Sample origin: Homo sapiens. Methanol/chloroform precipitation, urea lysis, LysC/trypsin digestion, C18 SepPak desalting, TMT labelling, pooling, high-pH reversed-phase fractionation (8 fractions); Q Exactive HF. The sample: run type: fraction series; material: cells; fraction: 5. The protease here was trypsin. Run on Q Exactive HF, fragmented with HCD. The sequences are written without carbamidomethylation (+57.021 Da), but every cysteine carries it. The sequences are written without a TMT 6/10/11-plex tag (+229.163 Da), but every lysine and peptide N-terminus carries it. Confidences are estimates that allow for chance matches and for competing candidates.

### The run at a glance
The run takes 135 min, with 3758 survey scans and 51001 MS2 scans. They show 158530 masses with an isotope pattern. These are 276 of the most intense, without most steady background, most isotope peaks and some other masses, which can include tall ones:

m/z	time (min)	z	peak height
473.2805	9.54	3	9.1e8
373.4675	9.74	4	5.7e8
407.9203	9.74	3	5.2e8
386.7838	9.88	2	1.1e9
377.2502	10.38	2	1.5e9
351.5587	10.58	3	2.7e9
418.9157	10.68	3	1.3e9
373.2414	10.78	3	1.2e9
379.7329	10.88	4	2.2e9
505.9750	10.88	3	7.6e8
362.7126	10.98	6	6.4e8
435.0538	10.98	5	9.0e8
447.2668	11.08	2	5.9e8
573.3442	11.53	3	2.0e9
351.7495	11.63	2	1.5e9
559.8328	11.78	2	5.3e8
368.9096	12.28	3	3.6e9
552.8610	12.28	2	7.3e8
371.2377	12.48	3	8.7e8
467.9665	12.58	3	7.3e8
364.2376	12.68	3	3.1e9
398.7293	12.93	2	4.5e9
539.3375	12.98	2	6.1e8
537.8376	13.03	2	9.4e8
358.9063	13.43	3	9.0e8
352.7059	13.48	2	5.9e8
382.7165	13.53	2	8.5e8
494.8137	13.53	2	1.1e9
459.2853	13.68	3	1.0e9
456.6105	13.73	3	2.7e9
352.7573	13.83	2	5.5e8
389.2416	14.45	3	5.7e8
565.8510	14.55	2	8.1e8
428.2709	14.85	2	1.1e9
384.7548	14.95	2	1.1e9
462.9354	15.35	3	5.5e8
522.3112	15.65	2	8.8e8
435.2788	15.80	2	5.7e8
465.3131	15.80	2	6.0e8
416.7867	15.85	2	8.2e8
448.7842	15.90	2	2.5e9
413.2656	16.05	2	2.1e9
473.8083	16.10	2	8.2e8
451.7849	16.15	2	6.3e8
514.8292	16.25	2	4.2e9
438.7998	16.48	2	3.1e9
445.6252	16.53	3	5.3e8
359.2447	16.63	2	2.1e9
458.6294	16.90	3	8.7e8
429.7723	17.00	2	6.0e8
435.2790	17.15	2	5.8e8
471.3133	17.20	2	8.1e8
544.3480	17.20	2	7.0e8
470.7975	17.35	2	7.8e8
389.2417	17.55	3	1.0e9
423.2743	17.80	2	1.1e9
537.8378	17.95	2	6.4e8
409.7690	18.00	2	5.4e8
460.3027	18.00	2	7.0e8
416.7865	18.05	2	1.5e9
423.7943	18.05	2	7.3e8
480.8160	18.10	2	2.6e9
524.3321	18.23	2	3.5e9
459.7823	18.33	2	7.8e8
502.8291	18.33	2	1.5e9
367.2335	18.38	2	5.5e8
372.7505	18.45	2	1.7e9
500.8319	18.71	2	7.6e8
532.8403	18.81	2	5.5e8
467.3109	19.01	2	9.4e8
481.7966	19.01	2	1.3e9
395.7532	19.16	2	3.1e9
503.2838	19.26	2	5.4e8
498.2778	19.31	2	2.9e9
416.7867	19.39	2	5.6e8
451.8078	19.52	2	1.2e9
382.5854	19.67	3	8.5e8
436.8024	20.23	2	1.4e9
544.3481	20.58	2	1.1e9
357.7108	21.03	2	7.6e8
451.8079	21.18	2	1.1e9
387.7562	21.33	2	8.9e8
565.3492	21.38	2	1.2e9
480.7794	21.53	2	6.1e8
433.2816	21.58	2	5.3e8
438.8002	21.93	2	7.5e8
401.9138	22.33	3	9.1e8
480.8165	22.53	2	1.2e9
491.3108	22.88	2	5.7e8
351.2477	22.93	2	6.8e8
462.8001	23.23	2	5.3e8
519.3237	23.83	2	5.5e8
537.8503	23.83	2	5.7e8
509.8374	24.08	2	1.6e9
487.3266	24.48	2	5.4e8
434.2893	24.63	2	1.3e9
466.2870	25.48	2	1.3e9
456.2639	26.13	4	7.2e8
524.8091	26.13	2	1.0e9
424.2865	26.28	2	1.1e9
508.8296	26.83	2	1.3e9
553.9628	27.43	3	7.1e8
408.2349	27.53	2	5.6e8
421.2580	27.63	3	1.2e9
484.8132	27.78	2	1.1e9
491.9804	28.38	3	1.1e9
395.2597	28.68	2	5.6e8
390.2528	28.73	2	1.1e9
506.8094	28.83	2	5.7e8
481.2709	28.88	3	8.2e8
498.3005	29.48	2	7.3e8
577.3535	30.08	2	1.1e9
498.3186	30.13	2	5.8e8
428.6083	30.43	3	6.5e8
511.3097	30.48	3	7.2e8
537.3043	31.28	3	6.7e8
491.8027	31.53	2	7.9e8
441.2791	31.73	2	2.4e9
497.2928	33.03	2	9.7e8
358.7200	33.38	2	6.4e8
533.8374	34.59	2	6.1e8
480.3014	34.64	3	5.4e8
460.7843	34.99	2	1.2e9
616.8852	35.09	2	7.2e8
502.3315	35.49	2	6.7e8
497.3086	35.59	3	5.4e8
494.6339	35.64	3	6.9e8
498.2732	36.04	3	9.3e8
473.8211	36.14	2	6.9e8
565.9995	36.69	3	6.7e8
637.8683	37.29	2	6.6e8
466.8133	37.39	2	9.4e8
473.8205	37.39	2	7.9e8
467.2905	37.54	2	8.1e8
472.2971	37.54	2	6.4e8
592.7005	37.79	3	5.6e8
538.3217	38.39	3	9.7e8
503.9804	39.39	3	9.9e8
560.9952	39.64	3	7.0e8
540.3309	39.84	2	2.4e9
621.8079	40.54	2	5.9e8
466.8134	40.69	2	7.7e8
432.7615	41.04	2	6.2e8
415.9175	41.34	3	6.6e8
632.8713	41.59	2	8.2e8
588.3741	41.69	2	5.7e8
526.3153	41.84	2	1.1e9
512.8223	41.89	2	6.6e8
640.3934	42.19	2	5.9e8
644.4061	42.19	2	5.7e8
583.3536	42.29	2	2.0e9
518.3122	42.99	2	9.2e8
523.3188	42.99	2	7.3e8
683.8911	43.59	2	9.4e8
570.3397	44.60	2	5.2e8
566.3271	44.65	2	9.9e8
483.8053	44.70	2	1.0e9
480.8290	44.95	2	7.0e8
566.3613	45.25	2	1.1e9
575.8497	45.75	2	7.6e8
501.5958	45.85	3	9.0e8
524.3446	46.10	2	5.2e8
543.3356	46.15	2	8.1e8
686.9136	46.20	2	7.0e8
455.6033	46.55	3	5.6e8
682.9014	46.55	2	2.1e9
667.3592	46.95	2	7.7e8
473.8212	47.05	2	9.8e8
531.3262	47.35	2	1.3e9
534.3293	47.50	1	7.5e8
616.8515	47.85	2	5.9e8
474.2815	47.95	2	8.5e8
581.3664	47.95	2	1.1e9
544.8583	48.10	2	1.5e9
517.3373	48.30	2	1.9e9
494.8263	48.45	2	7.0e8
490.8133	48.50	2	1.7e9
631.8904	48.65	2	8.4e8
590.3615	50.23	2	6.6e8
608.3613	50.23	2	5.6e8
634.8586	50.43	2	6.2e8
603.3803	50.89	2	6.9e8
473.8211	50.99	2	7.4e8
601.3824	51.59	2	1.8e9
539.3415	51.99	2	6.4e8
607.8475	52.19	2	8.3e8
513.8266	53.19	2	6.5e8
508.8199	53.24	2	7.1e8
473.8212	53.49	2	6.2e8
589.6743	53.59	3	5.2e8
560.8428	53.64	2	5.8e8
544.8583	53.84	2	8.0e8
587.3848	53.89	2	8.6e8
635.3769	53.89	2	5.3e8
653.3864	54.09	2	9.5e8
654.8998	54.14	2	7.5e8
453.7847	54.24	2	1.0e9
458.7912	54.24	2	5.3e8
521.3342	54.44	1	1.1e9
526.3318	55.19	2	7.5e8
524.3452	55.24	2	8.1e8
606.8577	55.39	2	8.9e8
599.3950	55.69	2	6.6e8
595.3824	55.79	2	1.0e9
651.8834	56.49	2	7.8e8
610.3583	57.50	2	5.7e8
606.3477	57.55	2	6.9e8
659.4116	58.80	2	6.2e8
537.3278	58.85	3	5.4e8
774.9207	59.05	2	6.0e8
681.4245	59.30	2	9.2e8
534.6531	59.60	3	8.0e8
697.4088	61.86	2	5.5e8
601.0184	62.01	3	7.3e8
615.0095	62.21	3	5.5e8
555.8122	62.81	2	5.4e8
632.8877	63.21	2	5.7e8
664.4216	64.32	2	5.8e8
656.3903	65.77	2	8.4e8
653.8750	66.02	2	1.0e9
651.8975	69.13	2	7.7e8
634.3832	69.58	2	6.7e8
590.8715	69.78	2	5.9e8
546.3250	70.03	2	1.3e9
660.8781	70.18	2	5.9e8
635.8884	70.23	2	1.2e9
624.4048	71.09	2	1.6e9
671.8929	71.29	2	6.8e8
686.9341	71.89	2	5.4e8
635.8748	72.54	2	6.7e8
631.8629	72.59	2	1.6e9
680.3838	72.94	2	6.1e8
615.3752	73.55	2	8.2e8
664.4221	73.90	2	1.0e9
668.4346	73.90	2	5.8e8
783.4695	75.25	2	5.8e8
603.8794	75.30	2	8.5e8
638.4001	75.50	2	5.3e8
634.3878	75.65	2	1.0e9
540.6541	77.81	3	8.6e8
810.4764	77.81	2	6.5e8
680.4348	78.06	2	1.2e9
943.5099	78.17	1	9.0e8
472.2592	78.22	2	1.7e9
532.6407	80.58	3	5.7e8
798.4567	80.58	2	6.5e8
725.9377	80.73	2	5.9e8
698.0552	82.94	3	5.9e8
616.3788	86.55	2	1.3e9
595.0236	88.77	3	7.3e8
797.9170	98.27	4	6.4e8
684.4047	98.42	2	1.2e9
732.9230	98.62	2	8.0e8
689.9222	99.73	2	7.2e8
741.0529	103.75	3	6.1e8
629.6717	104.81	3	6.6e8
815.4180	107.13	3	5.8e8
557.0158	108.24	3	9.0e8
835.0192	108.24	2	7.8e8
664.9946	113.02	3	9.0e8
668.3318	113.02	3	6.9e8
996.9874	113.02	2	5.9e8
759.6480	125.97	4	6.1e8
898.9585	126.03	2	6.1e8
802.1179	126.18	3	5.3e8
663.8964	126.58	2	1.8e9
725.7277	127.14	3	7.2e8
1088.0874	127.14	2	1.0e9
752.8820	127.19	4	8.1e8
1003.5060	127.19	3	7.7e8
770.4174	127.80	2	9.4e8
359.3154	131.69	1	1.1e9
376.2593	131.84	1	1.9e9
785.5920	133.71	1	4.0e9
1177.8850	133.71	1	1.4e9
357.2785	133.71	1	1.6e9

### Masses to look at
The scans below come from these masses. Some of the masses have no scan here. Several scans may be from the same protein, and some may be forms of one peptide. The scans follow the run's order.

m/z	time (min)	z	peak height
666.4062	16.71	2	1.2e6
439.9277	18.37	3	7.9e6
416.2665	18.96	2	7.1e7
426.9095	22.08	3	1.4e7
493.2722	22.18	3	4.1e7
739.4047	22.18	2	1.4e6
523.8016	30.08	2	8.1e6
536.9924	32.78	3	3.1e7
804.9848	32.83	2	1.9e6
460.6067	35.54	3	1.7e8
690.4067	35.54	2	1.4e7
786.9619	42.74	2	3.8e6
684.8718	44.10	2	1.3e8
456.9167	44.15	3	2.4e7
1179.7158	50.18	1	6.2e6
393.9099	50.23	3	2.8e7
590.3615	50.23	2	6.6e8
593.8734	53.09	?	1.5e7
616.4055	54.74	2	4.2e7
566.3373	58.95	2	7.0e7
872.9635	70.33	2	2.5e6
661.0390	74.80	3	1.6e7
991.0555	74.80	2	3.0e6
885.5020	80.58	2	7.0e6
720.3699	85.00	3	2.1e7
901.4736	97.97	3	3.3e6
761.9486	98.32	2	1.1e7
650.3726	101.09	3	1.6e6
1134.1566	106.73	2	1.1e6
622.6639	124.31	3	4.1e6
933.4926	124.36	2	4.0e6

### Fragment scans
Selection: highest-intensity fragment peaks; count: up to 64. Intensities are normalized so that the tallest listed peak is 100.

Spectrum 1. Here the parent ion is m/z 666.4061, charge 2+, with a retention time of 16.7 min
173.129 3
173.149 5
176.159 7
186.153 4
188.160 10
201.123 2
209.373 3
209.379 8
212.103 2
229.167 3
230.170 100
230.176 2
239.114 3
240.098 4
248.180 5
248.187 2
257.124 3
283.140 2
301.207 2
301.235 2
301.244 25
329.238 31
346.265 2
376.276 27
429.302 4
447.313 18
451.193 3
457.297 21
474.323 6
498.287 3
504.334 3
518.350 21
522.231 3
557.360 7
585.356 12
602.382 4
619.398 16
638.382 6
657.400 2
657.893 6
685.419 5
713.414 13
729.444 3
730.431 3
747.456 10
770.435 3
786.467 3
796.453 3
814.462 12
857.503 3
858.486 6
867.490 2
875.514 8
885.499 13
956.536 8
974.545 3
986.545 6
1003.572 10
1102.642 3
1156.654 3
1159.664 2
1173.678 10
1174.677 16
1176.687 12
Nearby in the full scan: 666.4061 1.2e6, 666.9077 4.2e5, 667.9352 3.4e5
Peak assignments:
230.170,whole tag
329.238,b1
376.276,y1
301.244,a1
457.297,b2
518.350,y3
447.313,y2
619.398,y4
713.414,b4
885.499,b6
585.356,b3
814.462,b5
1003.572,y7
747.456,y5
875.514,y6
956.536,b7
557.360,a3
858.486,y6-NH3
986.545,y7-NH3
657.893,parent-NH3++
685.419,a4
429.302,a2
257.124,QQ internal
857.503,y6-H2O
786.467,a5
730.431,y5-NH3
796.453,b5-H2O
729.444,y5-H2O
867.490,b6-H2O
657.400,parent-H2O++
Suggested sequence: VQQQTAAK (prob. 0.99)
Protein: Protein lin-54 homolog (LIN54, Q6MZP7)

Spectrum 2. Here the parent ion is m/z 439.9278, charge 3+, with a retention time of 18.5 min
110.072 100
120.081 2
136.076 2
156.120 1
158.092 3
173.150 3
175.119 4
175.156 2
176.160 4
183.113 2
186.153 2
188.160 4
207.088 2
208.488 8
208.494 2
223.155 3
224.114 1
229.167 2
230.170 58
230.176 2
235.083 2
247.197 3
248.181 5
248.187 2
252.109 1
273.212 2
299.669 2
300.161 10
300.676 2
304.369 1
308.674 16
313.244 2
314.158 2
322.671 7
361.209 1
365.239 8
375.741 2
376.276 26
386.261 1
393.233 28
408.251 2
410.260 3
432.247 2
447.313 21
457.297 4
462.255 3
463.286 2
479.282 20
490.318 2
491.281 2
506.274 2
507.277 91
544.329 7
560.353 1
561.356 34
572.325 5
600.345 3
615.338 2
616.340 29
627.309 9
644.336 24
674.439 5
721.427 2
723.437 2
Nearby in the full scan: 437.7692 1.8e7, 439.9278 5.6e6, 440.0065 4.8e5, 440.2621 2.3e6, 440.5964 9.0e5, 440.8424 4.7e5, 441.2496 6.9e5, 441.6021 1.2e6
Peak assignments:
110.072,Imm-H
507.277,b2
230.170,whole tag
561.356,y3
616.340,a3
393.233,b1
376.276,y1
644.336,b3
447.313,y2
479.282,a2
627.309,b3-NH3
365.239,a1
322.671,b3++
544.329,y3-NH3
674.439,y4
136.076,Imm-Y
314.158,b3-NH3++
252.109,NH internal
224.114,NH-CO internal
Suggested sequence: YNHINAK (prob. 0.99)
Protein: Superkiller complex protein 3 (SKIC3, Q6PGP7)

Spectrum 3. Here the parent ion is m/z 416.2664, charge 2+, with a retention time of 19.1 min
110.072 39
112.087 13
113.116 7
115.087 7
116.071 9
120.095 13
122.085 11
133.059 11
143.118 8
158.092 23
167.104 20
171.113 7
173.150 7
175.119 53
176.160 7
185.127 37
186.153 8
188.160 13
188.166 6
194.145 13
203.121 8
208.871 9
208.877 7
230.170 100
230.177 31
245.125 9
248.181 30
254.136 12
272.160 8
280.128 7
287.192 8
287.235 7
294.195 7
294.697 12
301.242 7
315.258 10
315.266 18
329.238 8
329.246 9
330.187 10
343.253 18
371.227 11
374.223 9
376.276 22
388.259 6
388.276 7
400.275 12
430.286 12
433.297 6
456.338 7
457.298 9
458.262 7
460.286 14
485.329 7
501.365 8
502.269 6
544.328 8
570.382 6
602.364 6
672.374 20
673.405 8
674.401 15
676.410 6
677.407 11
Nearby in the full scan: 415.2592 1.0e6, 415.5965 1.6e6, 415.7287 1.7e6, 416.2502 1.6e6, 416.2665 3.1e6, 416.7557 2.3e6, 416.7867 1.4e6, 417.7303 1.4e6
Peak assignments: nothing assigned
Suggested sequence: no peptide assigned

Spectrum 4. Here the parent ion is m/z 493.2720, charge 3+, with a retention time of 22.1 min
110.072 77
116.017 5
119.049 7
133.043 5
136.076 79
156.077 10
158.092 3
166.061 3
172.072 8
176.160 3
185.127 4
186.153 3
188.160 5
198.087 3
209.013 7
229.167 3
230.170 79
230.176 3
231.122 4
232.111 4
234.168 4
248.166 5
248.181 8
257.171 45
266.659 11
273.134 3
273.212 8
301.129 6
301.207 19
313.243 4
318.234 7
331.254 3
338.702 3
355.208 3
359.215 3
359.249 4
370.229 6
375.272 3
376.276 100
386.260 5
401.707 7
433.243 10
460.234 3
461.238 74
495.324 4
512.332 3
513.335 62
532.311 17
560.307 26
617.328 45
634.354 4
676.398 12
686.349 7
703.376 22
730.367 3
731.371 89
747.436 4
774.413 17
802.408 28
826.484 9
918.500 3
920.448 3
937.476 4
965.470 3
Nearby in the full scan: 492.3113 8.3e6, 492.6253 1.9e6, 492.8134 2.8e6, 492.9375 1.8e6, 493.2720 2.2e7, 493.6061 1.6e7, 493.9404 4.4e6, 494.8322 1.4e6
Peak assignments:
376.276,y1
731.371,b5
136.076,Imm-Y
230.170,whole tag
110.072,Imm-H
461.238,b2
513.335,y2
257.171,y2++
617.328,b4
802.408,b6
560.307,b3
703.376,a5
301.207,b1
532.311,a3
774.413,a6
676.398,y3
433.243,a2
172.072,GN internal
273.212,a1
301.129,YH internal
133.043,Imm-C(cam)
937.476,a7
495.324,y2-H2O
359.249,y1-NH3
747.436,y4
273.134,YH-CO internal
965.470,b7
338.702,y3++
918.500,y6
Suggested sequence: ACVGNAYHK (prob. 0.99)
Protein: Nuclear pore complex protein Nup50 (NUP50, Q9UKX7)

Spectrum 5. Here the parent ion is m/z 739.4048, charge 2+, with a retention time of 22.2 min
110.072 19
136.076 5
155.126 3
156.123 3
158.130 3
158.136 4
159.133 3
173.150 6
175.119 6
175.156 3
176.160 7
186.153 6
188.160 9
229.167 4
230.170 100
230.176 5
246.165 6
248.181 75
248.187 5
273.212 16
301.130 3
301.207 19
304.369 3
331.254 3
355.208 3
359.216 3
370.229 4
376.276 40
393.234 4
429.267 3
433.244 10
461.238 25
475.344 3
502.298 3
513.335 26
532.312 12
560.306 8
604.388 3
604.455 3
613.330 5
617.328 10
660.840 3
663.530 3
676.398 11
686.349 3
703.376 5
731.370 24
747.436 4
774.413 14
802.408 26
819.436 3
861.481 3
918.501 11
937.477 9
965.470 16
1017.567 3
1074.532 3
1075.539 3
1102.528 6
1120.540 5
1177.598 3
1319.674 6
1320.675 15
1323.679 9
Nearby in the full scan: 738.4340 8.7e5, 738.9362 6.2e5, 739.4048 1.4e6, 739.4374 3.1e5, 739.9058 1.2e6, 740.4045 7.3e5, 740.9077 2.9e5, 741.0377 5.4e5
Same neutral mass as scan 4, in a different charge state and at about the same time. Recurring here: scan 4's b5, b6, b7, y1, y2, y3, y4 and y6.
Peak assignments:
230.170,whole tag
376.276,y1
513.335,y2
802.408,b6
461.238,b2
731.370,b5
301.207,b1
110.072,Imm-H
273.212,a1
965.470,b7
774.413,a6
532.312,a3
918.501,y6
676.398,y3
433.244,a2
617.328,b4
937.477,a7
560.306,b3
1102.528,b8
703.376,a5
136.076,Imm-Y
747.436,y4
1075.539,a8 isotope
301.130,YH internal
861.481,y5
1017.567,y7
1177.598,y8
1074.532,a8
Suggested sequence: ACVGNAYHK (prob. 0.99)
Protein: Nuclear pore complex protein Nup50 (NUP50, Q9UKX7)

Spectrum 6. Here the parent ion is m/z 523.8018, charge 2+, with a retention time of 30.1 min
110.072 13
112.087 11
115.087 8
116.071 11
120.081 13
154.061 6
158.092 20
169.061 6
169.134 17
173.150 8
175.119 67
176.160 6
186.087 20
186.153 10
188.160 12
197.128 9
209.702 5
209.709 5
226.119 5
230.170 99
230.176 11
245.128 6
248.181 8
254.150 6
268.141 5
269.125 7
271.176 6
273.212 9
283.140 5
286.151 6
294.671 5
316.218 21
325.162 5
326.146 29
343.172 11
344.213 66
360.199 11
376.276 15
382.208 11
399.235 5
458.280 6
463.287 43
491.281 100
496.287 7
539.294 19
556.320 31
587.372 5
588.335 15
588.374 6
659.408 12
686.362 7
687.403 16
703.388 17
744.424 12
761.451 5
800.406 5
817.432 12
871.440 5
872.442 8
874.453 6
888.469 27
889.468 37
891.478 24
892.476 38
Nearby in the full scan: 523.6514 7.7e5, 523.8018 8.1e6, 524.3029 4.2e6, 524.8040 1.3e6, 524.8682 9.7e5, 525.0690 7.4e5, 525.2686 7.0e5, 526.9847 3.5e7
Peak assignments:
491.281,b2
230.170,whole tag
175.119,y1
344.213,b1
463.287,a2
556.320,y5
316.218,a1
186.087,GQ internal
158.092,y1-NH3
539.294,y5-NH3
703.388,y6
169.134,PV-CO internal
687.403,b4
588.335,b3
120.081,Imm-F
659.408,a4
744.424,b5
382.208,PVGQ internal
112.087,Imm-R-NH3
343.172,y3-NH3
360.199,y3
197.128,PV internal
686.362,y6-NH3
254.150,PVG internal
245.128,FP internal
286.151,y2-NH3
Suggested sequence: NFPVGQR (prob. 0.99)
Protein: Cleavage and polyadenylation specificity factor subunit 1 (CPSF1, Q10570)

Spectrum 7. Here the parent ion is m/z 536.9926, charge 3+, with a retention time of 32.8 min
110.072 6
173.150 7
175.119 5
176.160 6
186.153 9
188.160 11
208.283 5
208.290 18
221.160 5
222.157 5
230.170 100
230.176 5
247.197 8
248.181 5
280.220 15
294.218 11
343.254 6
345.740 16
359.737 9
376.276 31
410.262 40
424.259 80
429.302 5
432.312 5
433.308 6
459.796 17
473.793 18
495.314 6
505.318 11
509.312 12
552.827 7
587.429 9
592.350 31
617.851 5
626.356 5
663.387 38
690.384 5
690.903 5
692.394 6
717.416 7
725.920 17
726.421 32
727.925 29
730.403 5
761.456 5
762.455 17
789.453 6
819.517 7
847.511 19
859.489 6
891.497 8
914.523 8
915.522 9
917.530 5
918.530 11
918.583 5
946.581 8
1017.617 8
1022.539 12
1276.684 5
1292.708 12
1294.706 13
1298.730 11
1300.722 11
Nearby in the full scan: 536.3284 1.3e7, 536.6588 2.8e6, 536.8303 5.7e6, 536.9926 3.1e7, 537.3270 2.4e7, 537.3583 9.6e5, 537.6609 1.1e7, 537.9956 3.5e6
Peak assignments:
230.170,whole tag
424.259,b3++
663.387,y4
592.350,y3
376.276,y1
847.511,b3
473.793,b4++
762.455,y5
509.312,b5++
1022.539,y7
505.318,y2
294.218,b1++
587.429,b1
359.737,b2++
946.581,b4
1017.617,b5
891.497,y6
552.827,b6++
819.517,a3
918.583,a4
Suggested sequence: KMEVASEK (prob. 0.99)
Protein: Nuclear pore complex protein Nup50 (NUP50, Q9UKX7)

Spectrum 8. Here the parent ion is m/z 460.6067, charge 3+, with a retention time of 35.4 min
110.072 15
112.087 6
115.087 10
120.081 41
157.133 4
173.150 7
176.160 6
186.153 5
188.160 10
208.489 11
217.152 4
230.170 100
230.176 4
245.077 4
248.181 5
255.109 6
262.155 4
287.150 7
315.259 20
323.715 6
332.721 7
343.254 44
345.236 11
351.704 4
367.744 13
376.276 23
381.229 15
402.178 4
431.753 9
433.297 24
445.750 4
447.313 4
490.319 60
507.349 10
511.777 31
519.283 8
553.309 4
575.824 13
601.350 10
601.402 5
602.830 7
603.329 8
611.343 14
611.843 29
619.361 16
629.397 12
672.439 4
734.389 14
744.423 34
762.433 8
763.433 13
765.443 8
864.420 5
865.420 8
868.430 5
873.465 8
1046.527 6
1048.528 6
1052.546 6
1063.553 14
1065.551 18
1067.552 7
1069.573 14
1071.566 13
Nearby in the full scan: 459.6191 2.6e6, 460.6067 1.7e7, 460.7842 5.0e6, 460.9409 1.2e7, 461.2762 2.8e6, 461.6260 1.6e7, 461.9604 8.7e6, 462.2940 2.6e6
Peak assignments:
230.170,whole tag
490.319,b2
343.254,b1
120.081,Imm-F
744.423,b4-NH3
433.297,y2
376.276,y1
315.259,a1
619.361,y4
381.229,b4++
734.389,y5
629.397,b3-NH3
601.350,y4-H2O
519.283,y7++
873.465,b5-NH3
323.715,b3++
112.087,Imm-R-NH3
445.750,b5++
217.152,y2++
245.077,DE internal
Suggested sequence: IFRDEGGK (prob. 0.99)
Protein: ADP/ATP translocase 3 (SLC25A6, P12236)

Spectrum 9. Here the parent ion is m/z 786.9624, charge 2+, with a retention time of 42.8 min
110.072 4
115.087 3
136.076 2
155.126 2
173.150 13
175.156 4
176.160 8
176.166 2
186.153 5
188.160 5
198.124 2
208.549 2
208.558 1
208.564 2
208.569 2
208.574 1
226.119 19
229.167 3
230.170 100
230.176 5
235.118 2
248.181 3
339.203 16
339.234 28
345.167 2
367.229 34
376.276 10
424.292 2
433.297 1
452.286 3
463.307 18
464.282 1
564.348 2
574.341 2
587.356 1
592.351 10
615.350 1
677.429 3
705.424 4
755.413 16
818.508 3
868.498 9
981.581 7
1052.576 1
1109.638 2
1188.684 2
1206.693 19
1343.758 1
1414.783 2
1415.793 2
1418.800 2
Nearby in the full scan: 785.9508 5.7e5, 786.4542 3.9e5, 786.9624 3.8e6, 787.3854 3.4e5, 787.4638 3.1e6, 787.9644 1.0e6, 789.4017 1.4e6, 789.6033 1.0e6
Peak assignments:
230.170,whole tag
367.229,b1
339.234,a1
1206.693,y8
226.119,PQ internal
463.307,y2
339.203,PQL internal
755.413,y4
376.276,y1
868.498,y5
705.424,b4
110.072,Imm-H
452.286,PQLL internal
677.429,a4
818.508,b5
198.124,PQ-CO internal
1109.638,y7
564.348,a3
1188.684,y8-H2O
574.341,y3-H2O
136.076,Imm-Y
615.350,PQLLY internal
464.282,b2
Suggested sequence: HPQLLYESK (prob. 0.99)
Protein: Casein kinase I isoform alpha (CSNK1A1, P48729) (or a close relative)

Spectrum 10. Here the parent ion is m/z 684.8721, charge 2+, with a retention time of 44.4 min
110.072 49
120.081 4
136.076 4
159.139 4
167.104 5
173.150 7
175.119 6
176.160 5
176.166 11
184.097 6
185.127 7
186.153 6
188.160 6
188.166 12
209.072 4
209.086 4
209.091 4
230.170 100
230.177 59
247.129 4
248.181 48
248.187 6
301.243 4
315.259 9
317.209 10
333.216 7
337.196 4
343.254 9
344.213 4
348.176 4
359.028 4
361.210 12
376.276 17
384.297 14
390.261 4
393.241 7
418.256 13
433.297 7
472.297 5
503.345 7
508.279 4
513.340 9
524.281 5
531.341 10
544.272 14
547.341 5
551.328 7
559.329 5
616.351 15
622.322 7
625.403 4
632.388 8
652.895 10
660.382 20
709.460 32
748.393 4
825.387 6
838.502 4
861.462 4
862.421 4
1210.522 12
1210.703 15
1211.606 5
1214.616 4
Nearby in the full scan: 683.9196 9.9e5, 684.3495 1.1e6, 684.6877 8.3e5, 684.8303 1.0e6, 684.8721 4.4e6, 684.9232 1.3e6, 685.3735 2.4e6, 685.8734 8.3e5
Peak assignments:
230.170,whole tag
376.276,y1
361.210,b1
622.322,b3
433.297,y2
333.216,a1
547.341,y3
120.081,Imm-F
508.279,b2
861.462,y6
Suggested sequence: MFNAENGK (prob. 0.90)
Protein: Transaldolase (TALDO1, P37837)

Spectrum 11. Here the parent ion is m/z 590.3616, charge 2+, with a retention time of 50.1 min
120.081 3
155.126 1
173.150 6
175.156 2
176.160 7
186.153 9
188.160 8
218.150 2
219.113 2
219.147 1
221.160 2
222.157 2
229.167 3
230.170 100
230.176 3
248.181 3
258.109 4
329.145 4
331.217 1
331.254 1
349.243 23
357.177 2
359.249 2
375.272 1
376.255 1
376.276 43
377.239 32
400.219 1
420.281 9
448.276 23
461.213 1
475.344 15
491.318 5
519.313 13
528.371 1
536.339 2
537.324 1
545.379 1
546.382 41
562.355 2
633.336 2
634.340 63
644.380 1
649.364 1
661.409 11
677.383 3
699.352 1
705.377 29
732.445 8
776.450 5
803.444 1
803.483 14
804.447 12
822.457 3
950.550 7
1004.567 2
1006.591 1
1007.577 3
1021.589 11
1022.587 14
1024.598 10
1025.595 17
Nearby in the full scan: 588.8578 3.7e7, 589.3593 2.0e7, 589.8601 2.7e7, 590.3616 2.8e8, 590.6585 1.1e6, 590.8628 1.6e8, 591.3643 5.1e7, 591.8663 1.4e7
Peak assignments:
230.170,whole tag
634.340,b4
376.276,y1
546.382,y3
377.239,b1
705.377,b5
448.276,b2
349.243,a1
475.344,y2
803.483,y6
519.313,b3
804.447,b6
661.409,y4
420.281,a2
732.445,y5
776.450,a6
491.318,a3
258.109,AAD internal
329.145,AADA internal
677.383,a5
120.081,Imm-F
359.249,y1-NH3
357.177,ADAV internal
644.380,y4-NH3
528.371,y3-H2O
Suggested sequence: FAADAVK (prob. 0.99)
Protein: Transaldolase (TALDO1, P37837)

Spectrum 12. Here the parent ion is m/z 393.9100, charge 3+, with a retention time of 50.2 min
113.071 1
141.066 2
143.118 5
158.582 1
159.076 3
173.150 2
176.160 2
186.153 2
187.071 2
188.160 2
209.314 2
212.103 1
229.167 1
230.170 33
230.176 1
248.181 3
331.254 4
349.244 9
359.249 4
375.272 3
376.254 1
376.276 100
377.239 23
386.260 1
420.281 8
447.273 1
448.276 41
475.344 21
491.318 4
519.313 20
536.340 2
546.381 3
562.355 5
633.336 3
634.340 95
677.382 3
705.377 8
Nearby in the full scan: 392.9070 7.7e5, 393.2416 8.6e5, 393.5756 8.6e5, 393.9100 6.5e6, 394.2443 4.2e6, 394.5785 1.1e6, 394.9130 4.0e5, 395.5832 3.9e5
Same neutral mass as scan 11, at another charge and at about the same time. The peaks in common include scan 11's b1, b2, b3, b4, b5, y1, y2 and y3.
Peak assignments:
376.276,y1
634.340,b4
448.276,b2
230.170,whole tag
377.239,b1
475.344,y2
519.313,b3
349.244,a1
420.281,a2
705.377,b5
491.318,a3
359.249,y1-NH3
546.381,y3
677.382,a5
159.076,AD-CO internal
187.071,AD internal
Suggested sequence: FAADAVK (prob. 0.99)
Protein: Transaldolase (TALDO1, P37837)

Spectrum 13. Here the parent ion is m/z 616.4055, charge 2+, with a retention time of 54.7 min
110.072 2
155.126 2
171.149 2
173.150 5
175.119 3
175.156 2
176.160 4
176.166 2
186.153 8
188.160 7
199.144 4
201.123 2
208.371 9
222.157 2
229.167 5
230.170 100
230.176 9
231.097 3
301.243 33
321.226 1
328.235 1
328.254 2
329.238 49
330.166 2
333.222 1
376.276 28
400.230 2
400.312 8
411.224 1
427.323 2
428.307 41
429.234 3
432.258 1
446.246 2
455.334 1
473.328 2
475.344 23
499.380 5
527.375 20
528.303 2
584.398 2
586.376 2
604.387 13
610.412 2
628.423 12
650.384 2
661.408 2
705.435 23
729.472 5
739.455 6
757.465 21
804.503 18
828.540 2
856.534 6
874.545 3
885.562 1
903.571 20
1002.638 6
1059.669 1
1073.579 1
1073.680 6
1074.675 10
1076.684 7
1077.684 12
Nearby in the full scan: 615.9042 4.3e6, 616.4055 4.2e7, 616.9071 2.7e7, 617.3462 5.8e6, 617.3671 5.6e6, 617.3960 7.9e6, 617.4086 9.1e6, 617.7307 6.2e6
Peak assignments:
230.170,whole tag
329.238,b1
428.307,b2
301.243,a1
376.276,y1
705.435,y4
475.344,y2
757.465,b5
527.375,b3
903.571,y6
804.503,y5
604.387,y3
628.423,b4
400.312,a2
739.455,b5-H2O
856.534,b6
499.380,a3
729.472,a5
199.144,VV internal
429.234,VVTE internal
231.097,TE internal
330.166,VTE internal
586.376,y3-H2O
201.123,VT internal
171.149,VV-CO internal
610.412,b4-H2O
828.540,a6
885.562,y6-H2O
Suggested sequence: VVVTEVK (prob. 0.99)
Protein: Nuclear pore complex protein Nup50 (NUP50, Q9UKX7)

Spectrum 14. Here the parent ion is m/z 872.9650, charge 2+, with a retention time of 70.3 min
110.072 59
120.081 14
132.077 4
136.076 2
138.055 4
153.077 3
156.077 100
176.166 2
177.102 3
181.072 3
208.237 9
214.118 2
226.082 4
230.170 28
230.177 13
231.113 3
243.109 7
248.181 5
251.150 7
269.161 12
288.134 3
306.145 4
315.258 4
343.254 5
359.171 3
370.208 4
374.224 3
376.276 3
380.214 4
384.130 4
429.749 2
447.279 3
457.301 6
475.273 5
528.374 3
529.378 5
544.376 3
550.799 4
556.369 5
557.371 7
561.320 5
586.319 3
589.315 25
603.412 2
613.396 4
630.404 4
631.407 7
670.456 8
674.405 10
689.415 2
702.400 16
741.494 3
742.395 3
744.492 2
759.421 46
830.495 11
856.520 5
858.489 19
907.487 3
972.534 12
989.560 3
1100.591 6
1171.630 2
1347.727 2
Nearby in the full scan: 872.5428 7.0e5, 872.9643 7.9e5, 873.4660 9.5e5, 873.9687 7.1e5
Peak assignments:
156.077,y1
110.072,Imm-H
759.421,b6
230.170,whole tag
589.315,b4
858.489,b7
702.400,b5
120.081,Imm-F
972.534,b8
269.161,y2
830.495,a7
674.405,a5
243.109,NQ internal
251.150,y2-H2O
1100.591,b9
561.320,a4
475.273,b3
370.208,y3
306.145,GFT internal
742.395,b6-NH3
374.224,b2
288.134,GFT-H2O internal
447.279,a3
214.118,VN internal
1171.630,b10
Suggested sequence: GSTNLGVNQAGFTLH (prob. 0.99)
Protein: Alpha-adducin (ADD1, P35611)

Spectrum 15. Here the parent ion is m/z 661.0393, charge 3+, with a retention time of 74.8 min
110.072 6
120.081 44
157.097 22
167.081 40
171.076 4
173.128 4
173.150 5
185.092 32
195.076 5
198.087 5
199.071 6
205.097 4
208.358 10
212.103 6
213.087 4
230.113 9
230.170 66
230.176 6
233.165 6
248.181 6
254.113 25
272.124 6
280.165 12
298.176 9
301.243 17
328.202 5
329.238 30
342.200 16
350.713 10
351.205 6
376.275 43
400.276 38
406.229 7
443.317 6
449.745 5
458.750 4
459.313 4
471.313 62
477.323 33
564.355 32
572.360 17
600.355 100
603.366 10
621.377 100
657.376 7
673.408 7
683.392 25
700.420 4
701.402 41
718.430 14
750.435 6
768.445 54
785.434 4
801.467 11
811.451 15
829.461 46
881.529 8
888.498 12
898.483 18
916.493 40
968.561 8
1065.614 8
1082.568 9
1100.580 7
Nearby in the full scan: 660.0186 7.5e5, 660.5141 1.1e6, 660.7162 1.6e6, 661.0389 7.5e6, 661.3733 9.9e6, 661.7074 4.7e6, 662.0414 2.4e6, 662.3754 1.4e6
Peak assignments:
600.355,b4
621.377,y4
230.170,whole tag
471.313,b3
768.445,y5
829.461,b6
120.081,Imm-F
376.275,y1
701.402,b5
167.081,SP-H2O internal
916.493,b7
400.276,b2
477.323,y2
185.092,SP internal
564.355,y3
329.238,b1
254.113,AAE-H2O internal
683.392,b5-H2O
157.097,SP-CO internal
898.483,b7-H2O
301.243,a1
572.360,a4
811.451,b6-H2O
280.165,PSL-H2O internal
888.498,a7
801.467,a6
603.366,y4-H2O
230.113,TQ internal
1082.568,b9-H2O
298.176,PSL internal
881.529,y6
968.561,y7
1065.614,y8
673.408,a5
1100.580,b9
212.103,TQ-H2O internal
443.317,a3
272.124,AAE internal
750.435,y5-H2O
205.097,FG internal
459.313,y2-H2O
Suggested sequence: VAAETQSPSLFGSTK (prob. 0.99)
Protein: Nuclear pore complex protein Nup50 (NUP50, Q9UKX7)

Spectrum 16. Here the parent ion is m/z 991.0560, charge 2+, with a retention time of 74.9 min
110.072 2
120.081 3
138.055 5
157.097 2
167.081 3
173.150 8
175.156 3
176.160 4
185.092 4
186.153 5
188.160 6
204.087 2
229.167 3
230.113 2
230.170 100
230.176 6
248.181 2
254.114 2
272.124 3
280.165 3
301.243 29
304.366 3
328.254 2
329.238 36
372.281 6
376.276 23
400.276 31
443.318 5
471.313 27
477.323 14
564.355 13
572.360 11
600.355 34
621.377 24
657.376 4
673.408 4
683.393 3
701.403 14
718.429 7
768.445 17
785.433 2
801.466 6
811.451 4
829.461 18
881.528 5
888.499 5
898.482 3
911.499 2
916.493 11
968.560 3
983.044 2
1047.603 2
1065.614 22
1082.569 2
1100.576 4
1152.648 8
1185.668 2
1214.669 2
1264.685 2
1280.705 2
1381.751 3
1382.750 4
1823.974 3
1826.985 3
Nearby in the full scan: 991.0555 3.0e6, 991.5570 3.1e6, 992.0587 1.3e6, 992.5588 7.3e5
The same neutral mass as scan 15, at another charge and at about the same time. The peaks in common include that scan's y1, y2, y3, y4, y5, y6, y7 and y8.
Peak assignments:
230.170,whole tag
329.238,b1
600.355,b4
400.276,b2
301.243,a1
471.313,b3
621.377,y4
376.276,y1
1065.614,y8
829.461,b6
768.445,y5
701.403,b5
477.323,y2
564.355,y3
572.360,a4
916.493,b7
1152.648,y9
801.466,a6
372.281,a2
881.528,y6
888.499,a7
443.318,a3
185.092,SP internal
811.451,b6-H2O
1382.750,y11 isotope
673.408,a5
1100.576,b9
683.393,b5-H2O
898.482,b7-H2O
272.124,AAE internal
1381.751,y11
167.081,SP-H2O internal
968.560,y7
120.081,Imm-F
230.113,TQ internal
254.114,AAE-H2O internal
1082.569,b9-H2O
1280.705,y10
1047.603,y8-H2O
157.097,SP-CO internal
Suggested sequence: VAAETQSPSLFGSTK (prob. 0.99)
Protein: Nuclear pore complex protein Nup50 (NUP50, Q9UKX7)

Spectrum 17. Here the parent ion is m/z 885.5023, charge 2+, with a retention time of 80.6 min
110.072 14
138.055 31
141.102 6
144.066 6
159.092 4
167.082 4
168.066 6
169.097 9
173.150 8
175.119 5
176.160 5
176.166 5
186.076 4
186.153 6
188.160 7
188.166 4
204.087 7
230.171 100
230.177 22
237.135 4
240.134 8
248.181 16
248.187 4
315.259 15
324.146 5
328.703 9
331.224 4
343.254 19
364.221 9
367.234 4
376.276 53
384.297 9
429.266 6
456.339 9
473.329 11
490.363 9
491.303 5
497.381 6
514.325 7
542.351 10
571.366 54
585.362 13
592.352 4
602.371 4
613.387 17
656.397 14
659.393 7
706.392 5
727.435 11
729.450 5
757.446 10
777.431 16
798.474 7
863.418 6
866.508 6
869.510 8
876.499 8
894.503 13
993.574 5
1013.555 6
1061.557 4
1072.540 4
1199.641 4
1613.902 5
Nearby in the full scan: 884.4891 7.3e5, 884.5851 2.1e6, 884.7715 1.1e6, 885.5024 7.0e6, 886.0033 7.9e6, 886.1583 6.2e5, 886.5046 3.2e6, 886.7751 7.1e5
Peak assignments:
230.171,whole tag
571.366,b3
376.276,y1
343.254,b1
777.431,y5
315.259,a1
110.072,Imm-H
894.503,b5
757.446,b4
456.339,b2
876.499,y6
866.508,a5
1013.555,y7
729.450,a4
706.392,y4
491.303,y2
993.574,b6
159.092,Imm-W
592.352,y3
1199.641,y8
Suggested sequence: ILDWHVANTDK (prob. 0.99)
Protein: Transaldolase (TALDO1, P37837)

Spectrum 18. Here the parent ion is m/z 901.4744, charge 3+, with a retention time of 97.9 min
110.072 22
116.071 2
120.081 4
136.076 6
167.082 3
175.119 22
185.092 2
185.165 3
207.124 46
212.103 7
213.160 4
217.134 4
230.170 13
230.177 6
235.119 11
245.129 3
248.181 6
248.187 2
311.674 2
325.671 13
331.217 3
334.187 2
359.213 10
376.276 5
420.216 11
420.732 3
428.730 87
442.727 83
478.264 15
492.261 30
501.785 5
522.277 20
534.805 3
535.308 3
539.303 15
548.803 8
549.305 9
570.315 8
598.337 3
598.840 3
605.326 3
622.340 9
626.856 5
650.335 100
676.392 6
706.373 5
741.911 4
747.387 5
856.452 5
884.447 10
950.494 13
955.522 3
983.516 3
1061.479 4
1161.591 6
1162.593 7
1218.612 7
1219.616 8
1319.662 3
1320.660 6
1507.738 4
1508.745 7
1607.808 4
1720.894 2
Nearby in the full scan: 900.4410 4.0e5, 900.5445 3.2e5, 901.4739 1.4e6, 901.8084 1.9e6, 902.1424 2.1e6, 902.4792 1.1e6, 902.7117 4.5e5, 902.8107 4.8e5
Peak assignments:
650.335,b3
442.727,b5++
207.124,PH-CO internal
492.261,b6++
110.072,Imm-H
175.119,y1
522.277,b2
230.170,whole tag
950.494,y8
235.119,PH internal
884.447,b5
359.213,b1
622.340,a3
549.305,b7++ isotope
1219.616,y11 isotope
548.803,b7++
1218.612,y11
1162.593,y10 isotope
1508.745,y14 isotope
212.103,PN internal
1161.591,y10
136.076,Imm-Y
706.373,y6
747.387,b4
856.452,a5
217.134,PF-CO internal
120.081,Imm-F
1507.738,y14
213.160,VI internal
983.516,b6
598.840,b8++ isotope
185.165,VI-CO internal
605.326,y5
598.337,b8++
955.522,a6
1319.662,y12
331.217,a1
245.129,PF internal
334.187,PHV internal
Suggested sequence: EYQPHVIVSTTGPNPFTTLTDR (prob. 0.99)
Protein: Alpha-adducin (ADD1, P35611)

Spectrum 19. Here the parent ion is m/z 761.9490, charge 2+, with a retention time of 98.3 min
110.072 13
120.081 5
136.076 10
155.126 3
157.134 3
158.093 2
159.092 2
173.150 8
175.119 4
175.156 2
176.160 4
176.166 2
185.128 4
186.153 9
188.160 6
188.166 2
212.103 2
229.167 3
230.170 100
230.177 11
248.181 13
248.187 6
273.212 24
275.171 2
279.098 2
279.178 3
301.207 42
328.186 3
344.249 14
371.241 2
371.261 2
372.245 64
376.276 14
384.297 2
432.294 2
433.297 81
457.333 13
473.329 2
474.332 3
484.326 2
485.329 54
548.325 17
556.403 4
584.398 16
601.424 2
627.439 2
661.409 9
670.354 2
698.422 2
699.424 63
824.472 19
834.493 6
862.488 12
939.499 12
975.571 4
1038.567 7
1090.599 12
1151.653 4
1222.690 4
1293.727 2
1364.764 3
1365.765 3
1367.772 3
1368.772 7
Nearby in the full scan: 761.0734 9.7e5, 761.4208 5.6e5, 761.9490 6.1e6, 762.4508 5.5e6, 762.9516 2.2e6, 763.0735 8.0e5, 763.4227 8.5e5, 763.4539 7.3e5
Peak assignments:
230.170,whole tag
433.297,y2
372.245,b2
699.424,b5
485.329,b3
301.207,b1
273.212,a1
824.472,y5
548.325,y3
584.398,b4
344.249,a2
376.276,y1
457.333,a3
939.499,y6
862.488,b6
1090.599,b8
136.076,Imm-Y
661.409,y4
1038.567,y7
834.493,a6
1222.690,y9
556.403,a4
185.128,AL internal
975.571,b7
1151.653,y8
157.134,AL-CO internal
328.186,LVD internal
279.098,DY internal
Suggested sequence: AALVDYLDGK (prob. 0.99)
Protein: Superkiller complex protein 3 (SKIC3, Q6PGP7)

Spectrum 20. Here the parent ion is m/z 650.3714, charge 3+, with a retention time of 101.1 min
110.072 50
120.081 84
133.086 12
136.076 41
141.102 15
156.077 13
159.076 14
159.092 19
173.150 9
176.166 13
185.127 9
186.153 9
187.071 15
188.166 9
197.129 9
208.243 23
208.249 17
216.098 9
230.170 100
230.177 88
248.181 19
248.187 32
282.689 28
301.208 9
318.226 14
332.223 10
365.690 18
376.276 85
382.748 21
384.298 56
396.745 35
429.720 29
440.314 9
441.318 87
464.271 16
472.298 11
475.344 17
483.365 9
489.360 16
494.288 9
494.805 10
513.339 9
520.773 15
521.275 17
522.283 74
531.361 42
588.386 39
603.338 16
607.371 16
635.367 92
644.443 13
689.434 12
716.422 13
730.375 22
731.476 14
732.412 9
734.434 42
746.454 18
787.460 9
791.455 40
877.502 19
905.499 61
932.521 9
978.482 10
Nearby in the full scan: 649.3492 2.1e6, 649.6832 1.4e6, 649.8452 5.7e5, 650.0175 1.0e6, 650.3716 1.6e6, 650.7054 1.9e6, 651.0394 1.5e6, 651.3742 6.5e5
Peak assignments: nothing assigned
Suggested sequence: unknown

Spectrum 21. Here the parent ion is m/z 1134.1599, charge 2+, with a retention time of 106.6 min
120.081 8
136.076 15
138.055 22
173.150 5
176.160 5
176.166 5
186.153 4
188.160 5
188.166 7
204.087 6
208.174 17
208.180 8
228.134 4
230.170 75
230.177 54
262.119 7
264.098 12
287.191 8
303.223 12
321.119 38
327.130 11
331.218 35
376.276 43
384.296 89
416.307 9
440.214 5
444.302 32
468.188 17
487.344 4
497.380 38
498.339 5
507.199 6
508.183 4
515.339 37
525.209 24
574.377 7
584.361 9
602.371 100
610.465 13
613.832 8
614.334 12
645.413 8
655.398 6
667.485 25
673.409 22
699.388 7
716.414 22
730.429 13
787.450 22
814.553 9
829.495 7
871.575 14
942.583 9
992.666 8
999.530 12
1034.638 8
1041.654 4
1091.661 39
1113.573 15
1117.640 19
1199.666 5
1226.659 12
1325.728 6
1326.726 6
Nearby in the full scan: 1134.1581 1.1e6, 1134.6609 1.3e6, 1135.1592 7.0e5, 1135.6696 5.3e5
Peak assignments:
602.371,b4
230.170,whole tag
376.276,y1
515.339,b3
331.218,b1
444.302,b2
787.450,b7
716.414,y4
673.409,b5
1113.573,b10
730.429,b6
303.223,a1
1226.659,b11
999.530,b9
327.130,PDN internal
584.361,b4-H2O
416.307,a2
942.583,y6
645.413,a5
829.495,y5
699.388,y4-NH3
574.377,a4
1326.726,b12 isotope
1325.728,b12
655.398,b5-H2O
440.214,PDNL internal
487.344,a3
1041.654,y7
Suggested sequence: TLASAGGPDNLVLLNPEK (prob. 0.99)
Protein: Alpha-adducin (ADD1, P35611)

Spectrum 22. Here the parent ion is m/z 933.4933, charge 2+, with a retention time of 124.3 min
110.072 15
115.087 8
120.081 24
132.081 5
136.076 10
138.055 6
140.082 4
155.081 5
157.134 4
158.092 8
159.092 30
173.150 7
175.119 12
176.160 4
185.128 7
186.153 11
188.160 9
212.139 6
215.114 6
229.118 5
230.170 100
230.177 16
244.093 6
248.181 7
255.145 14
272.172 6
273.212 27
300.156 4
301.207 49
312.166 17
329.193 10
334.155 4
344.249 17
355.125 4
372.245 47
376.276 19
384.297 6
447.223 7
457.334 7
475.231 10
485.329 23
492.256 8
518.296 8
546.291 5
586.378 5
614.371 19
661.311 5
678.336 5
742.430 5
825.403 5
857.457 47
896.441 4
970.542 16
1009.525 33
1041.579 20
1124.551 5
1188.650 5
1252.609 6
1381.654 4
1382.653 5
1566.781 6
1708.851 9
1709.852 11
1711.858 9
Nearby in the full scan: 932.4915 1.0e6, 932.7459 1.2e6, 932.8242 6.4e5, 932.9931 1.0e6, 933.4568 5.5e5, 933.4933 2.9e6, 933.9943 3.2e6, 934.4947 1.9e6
Peak assignments:
230.170,whole tag
301.207,b1
857.457,b6
372.245,b2
1009.525,y8
159.092,Imm-W
273.212,a1
120.081,Imm-F
485.329,b3
1041.579,b8
614.371,b4
344.249,a2
312.166,y3-NH3
970.542,b7
255.145,y2-NH3
175.119,y1
475.231,y4-NH3
136.076,Imm-Y
329.193,y3
158.092,y1-NH3
492.256,y4
447.223,DLAF internal
185.128,AL internal
457.334,a3
1252.609,y10
244.093,QD internal
272.172,y2
1188.650,b9
678.336,y5
1382.653,y11 isotope
586.378,a4
1124.551,y9
825.403,y6
155.081,GP internal
661.311,y5-NH3
742.430,b5
229.118,DL internal
896.441,y7
1381.654,y11
300.156,DLA internal
157.134,AL-CO internal
334.155,FW internal
Suggested sequence: AALEQDLAFWYGPR (prob. 0.99)
Protein: Heme oxygenase 1 (HMOX1, P09601)

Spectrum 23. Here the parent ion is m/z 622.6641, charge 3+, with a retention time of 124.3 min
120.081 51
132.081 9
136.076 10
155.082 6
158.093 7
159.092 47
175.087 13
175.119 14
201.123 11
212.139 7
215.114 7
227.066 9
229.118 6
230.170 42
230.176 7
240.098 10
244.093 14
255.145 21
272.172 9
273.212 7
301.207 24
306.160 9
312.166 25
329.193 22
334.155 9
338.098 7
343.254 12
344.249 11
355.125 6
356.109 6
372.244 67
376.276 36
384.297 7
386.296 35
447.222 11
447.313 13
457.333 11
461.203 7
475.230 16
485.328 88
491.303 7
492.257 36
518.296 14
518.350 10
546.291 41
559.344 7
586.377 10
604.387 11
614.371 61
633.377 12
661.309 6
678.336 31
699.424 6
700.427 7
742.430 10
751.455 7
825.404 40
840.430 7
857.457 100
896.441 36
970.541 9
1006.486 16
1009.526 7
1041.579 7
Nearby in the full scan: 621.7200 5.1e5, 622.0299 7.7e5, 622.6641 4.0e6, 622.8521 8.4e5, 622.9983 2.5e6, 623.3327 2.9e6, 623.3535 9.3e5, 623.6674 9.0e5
Same neutral mass as scan 22, at another charge and at about the same time. Shared peaks include scan 22's y1, y2, y3, y4, y5, y6, y7 and y8.
Peak assignments:
857.457,b6
485.328,b3
372.244,b2
614.371,b4
120.081,Imm-F
159.092,Imm-W
230.170,whole tag
825.404,y6
492.257,y4
896.441,y7
678.336,y5
312.166,y3-NH3
301.207,b1
329.193,y3
255.145,y2-NH3
475.230,y4-NH3
175.119,y1
244.093,QD internal
457.333,a3
201.123,DL-CO internal
344.249,a2
447.222,DLAF internal
136.076,Imm-Y
586.377,a4
742.430,b5
334.155,FW internal
306.160,FW-CO internal
970.541,b7
272.172,y2
840.430,b6-NH3
158.093,y1-NH3
273.212,a1
1009.526,y8
1041.579,b8
155.082,GP internal
661.309,y5-NH3
229.118,DL internal
Suggested sequence: AALEQDLAFWYGPR (prob. 0.99)
Protein: Heme oxygenase 1 (HMOX1, P09601)

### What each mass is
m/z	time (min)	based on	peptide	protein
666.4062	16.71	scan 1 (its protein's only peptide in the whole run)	VQQQTAAK	LIN54 (rests on one peptide)
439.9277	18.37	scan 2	YNHINAK	SKIC3
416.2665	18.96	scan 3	unlabelled	-
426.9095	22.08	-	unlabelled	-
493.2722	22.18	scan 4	ACVGNAYHK	NUP50
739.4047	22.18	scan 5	ACVGNAYHK	NUP50
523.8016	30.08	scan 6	NFPVGQR	CPSF1
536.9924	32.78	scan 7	KMEVASEK	NUP50
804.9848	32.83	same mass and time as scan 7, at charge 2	KMEVASEK	NUP50
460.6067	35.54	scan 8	IFRDEGGK	SLC25A6
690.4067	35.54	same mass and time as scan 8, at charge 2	IFRDEGGK	SLC25A6
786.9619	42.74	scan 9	HPQLLYESK	CSNK1A1 (or a close relative)
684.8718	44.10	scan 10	MFNAENGK	TALDO1
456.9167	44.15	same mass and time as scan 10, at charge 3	MFNAENGK	TALDO1
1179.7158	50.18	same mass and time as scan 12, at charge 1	FAADAVK	TALDO1
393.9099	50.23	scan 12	FAADAVK	TALDO1
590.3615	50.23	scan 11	FAADAVK	TALDO1
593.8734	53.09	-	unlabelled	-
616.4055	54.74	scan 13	VVVTEVK	NUP50
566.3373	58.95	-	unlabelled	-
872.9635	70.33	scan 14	GSTNLGVNQAGFTLH	ADD1
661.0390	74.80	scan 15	VAAETQSPSLFGSTK	NUP50
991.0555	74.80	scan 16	VAAETQSPSLFGSTK	NUP50
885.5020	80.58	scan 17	ILDWHVANTDK	TALDO1
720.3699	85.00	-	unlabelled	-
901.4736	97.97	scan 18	EYQPHVIVSTTGPNPFTTLTDR	ADD1
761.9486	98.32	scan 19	AALVDYLDGK	SKIC3
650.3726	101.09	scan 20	unlabelled	-
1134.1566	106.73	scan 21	TLASAGGPDNLVLLNPEK	ADD1
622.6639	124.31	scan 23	AALEQDLAFWYGPR	HMOX1
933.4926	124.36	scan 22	AALEQDLAFWYGPR	HMOX1

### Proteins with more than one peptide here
- Scans 2 and 19: 2 peptides of Superkiller complex protein 3 (SKIC3, Q6PGP7). These scans cover residues 87-93 and 682-691 of its 1564 residues.
- Scans 4, 5, 7, 13, 15 and 16: 4 peptides of Nuclear pore complex protein Nup50 (NUP50, Q9UKX7). These scans cover residues 150-158, 215-229, 250-257 and 347-353 of its 468 residues.
- Scans 10, 11, 12 and 17: 3 peptides of Transaldolase (TALDO1, P37837). These scans cover residues 193-203, 315-321 and 330-337 of its 337 residues.
- Scans 14, 18 and 21: 3 peptides of Alpha-adducin (ADD1, P35611). These scans cover residues 210-224, 331-348 and 549-570 of its 737 residues.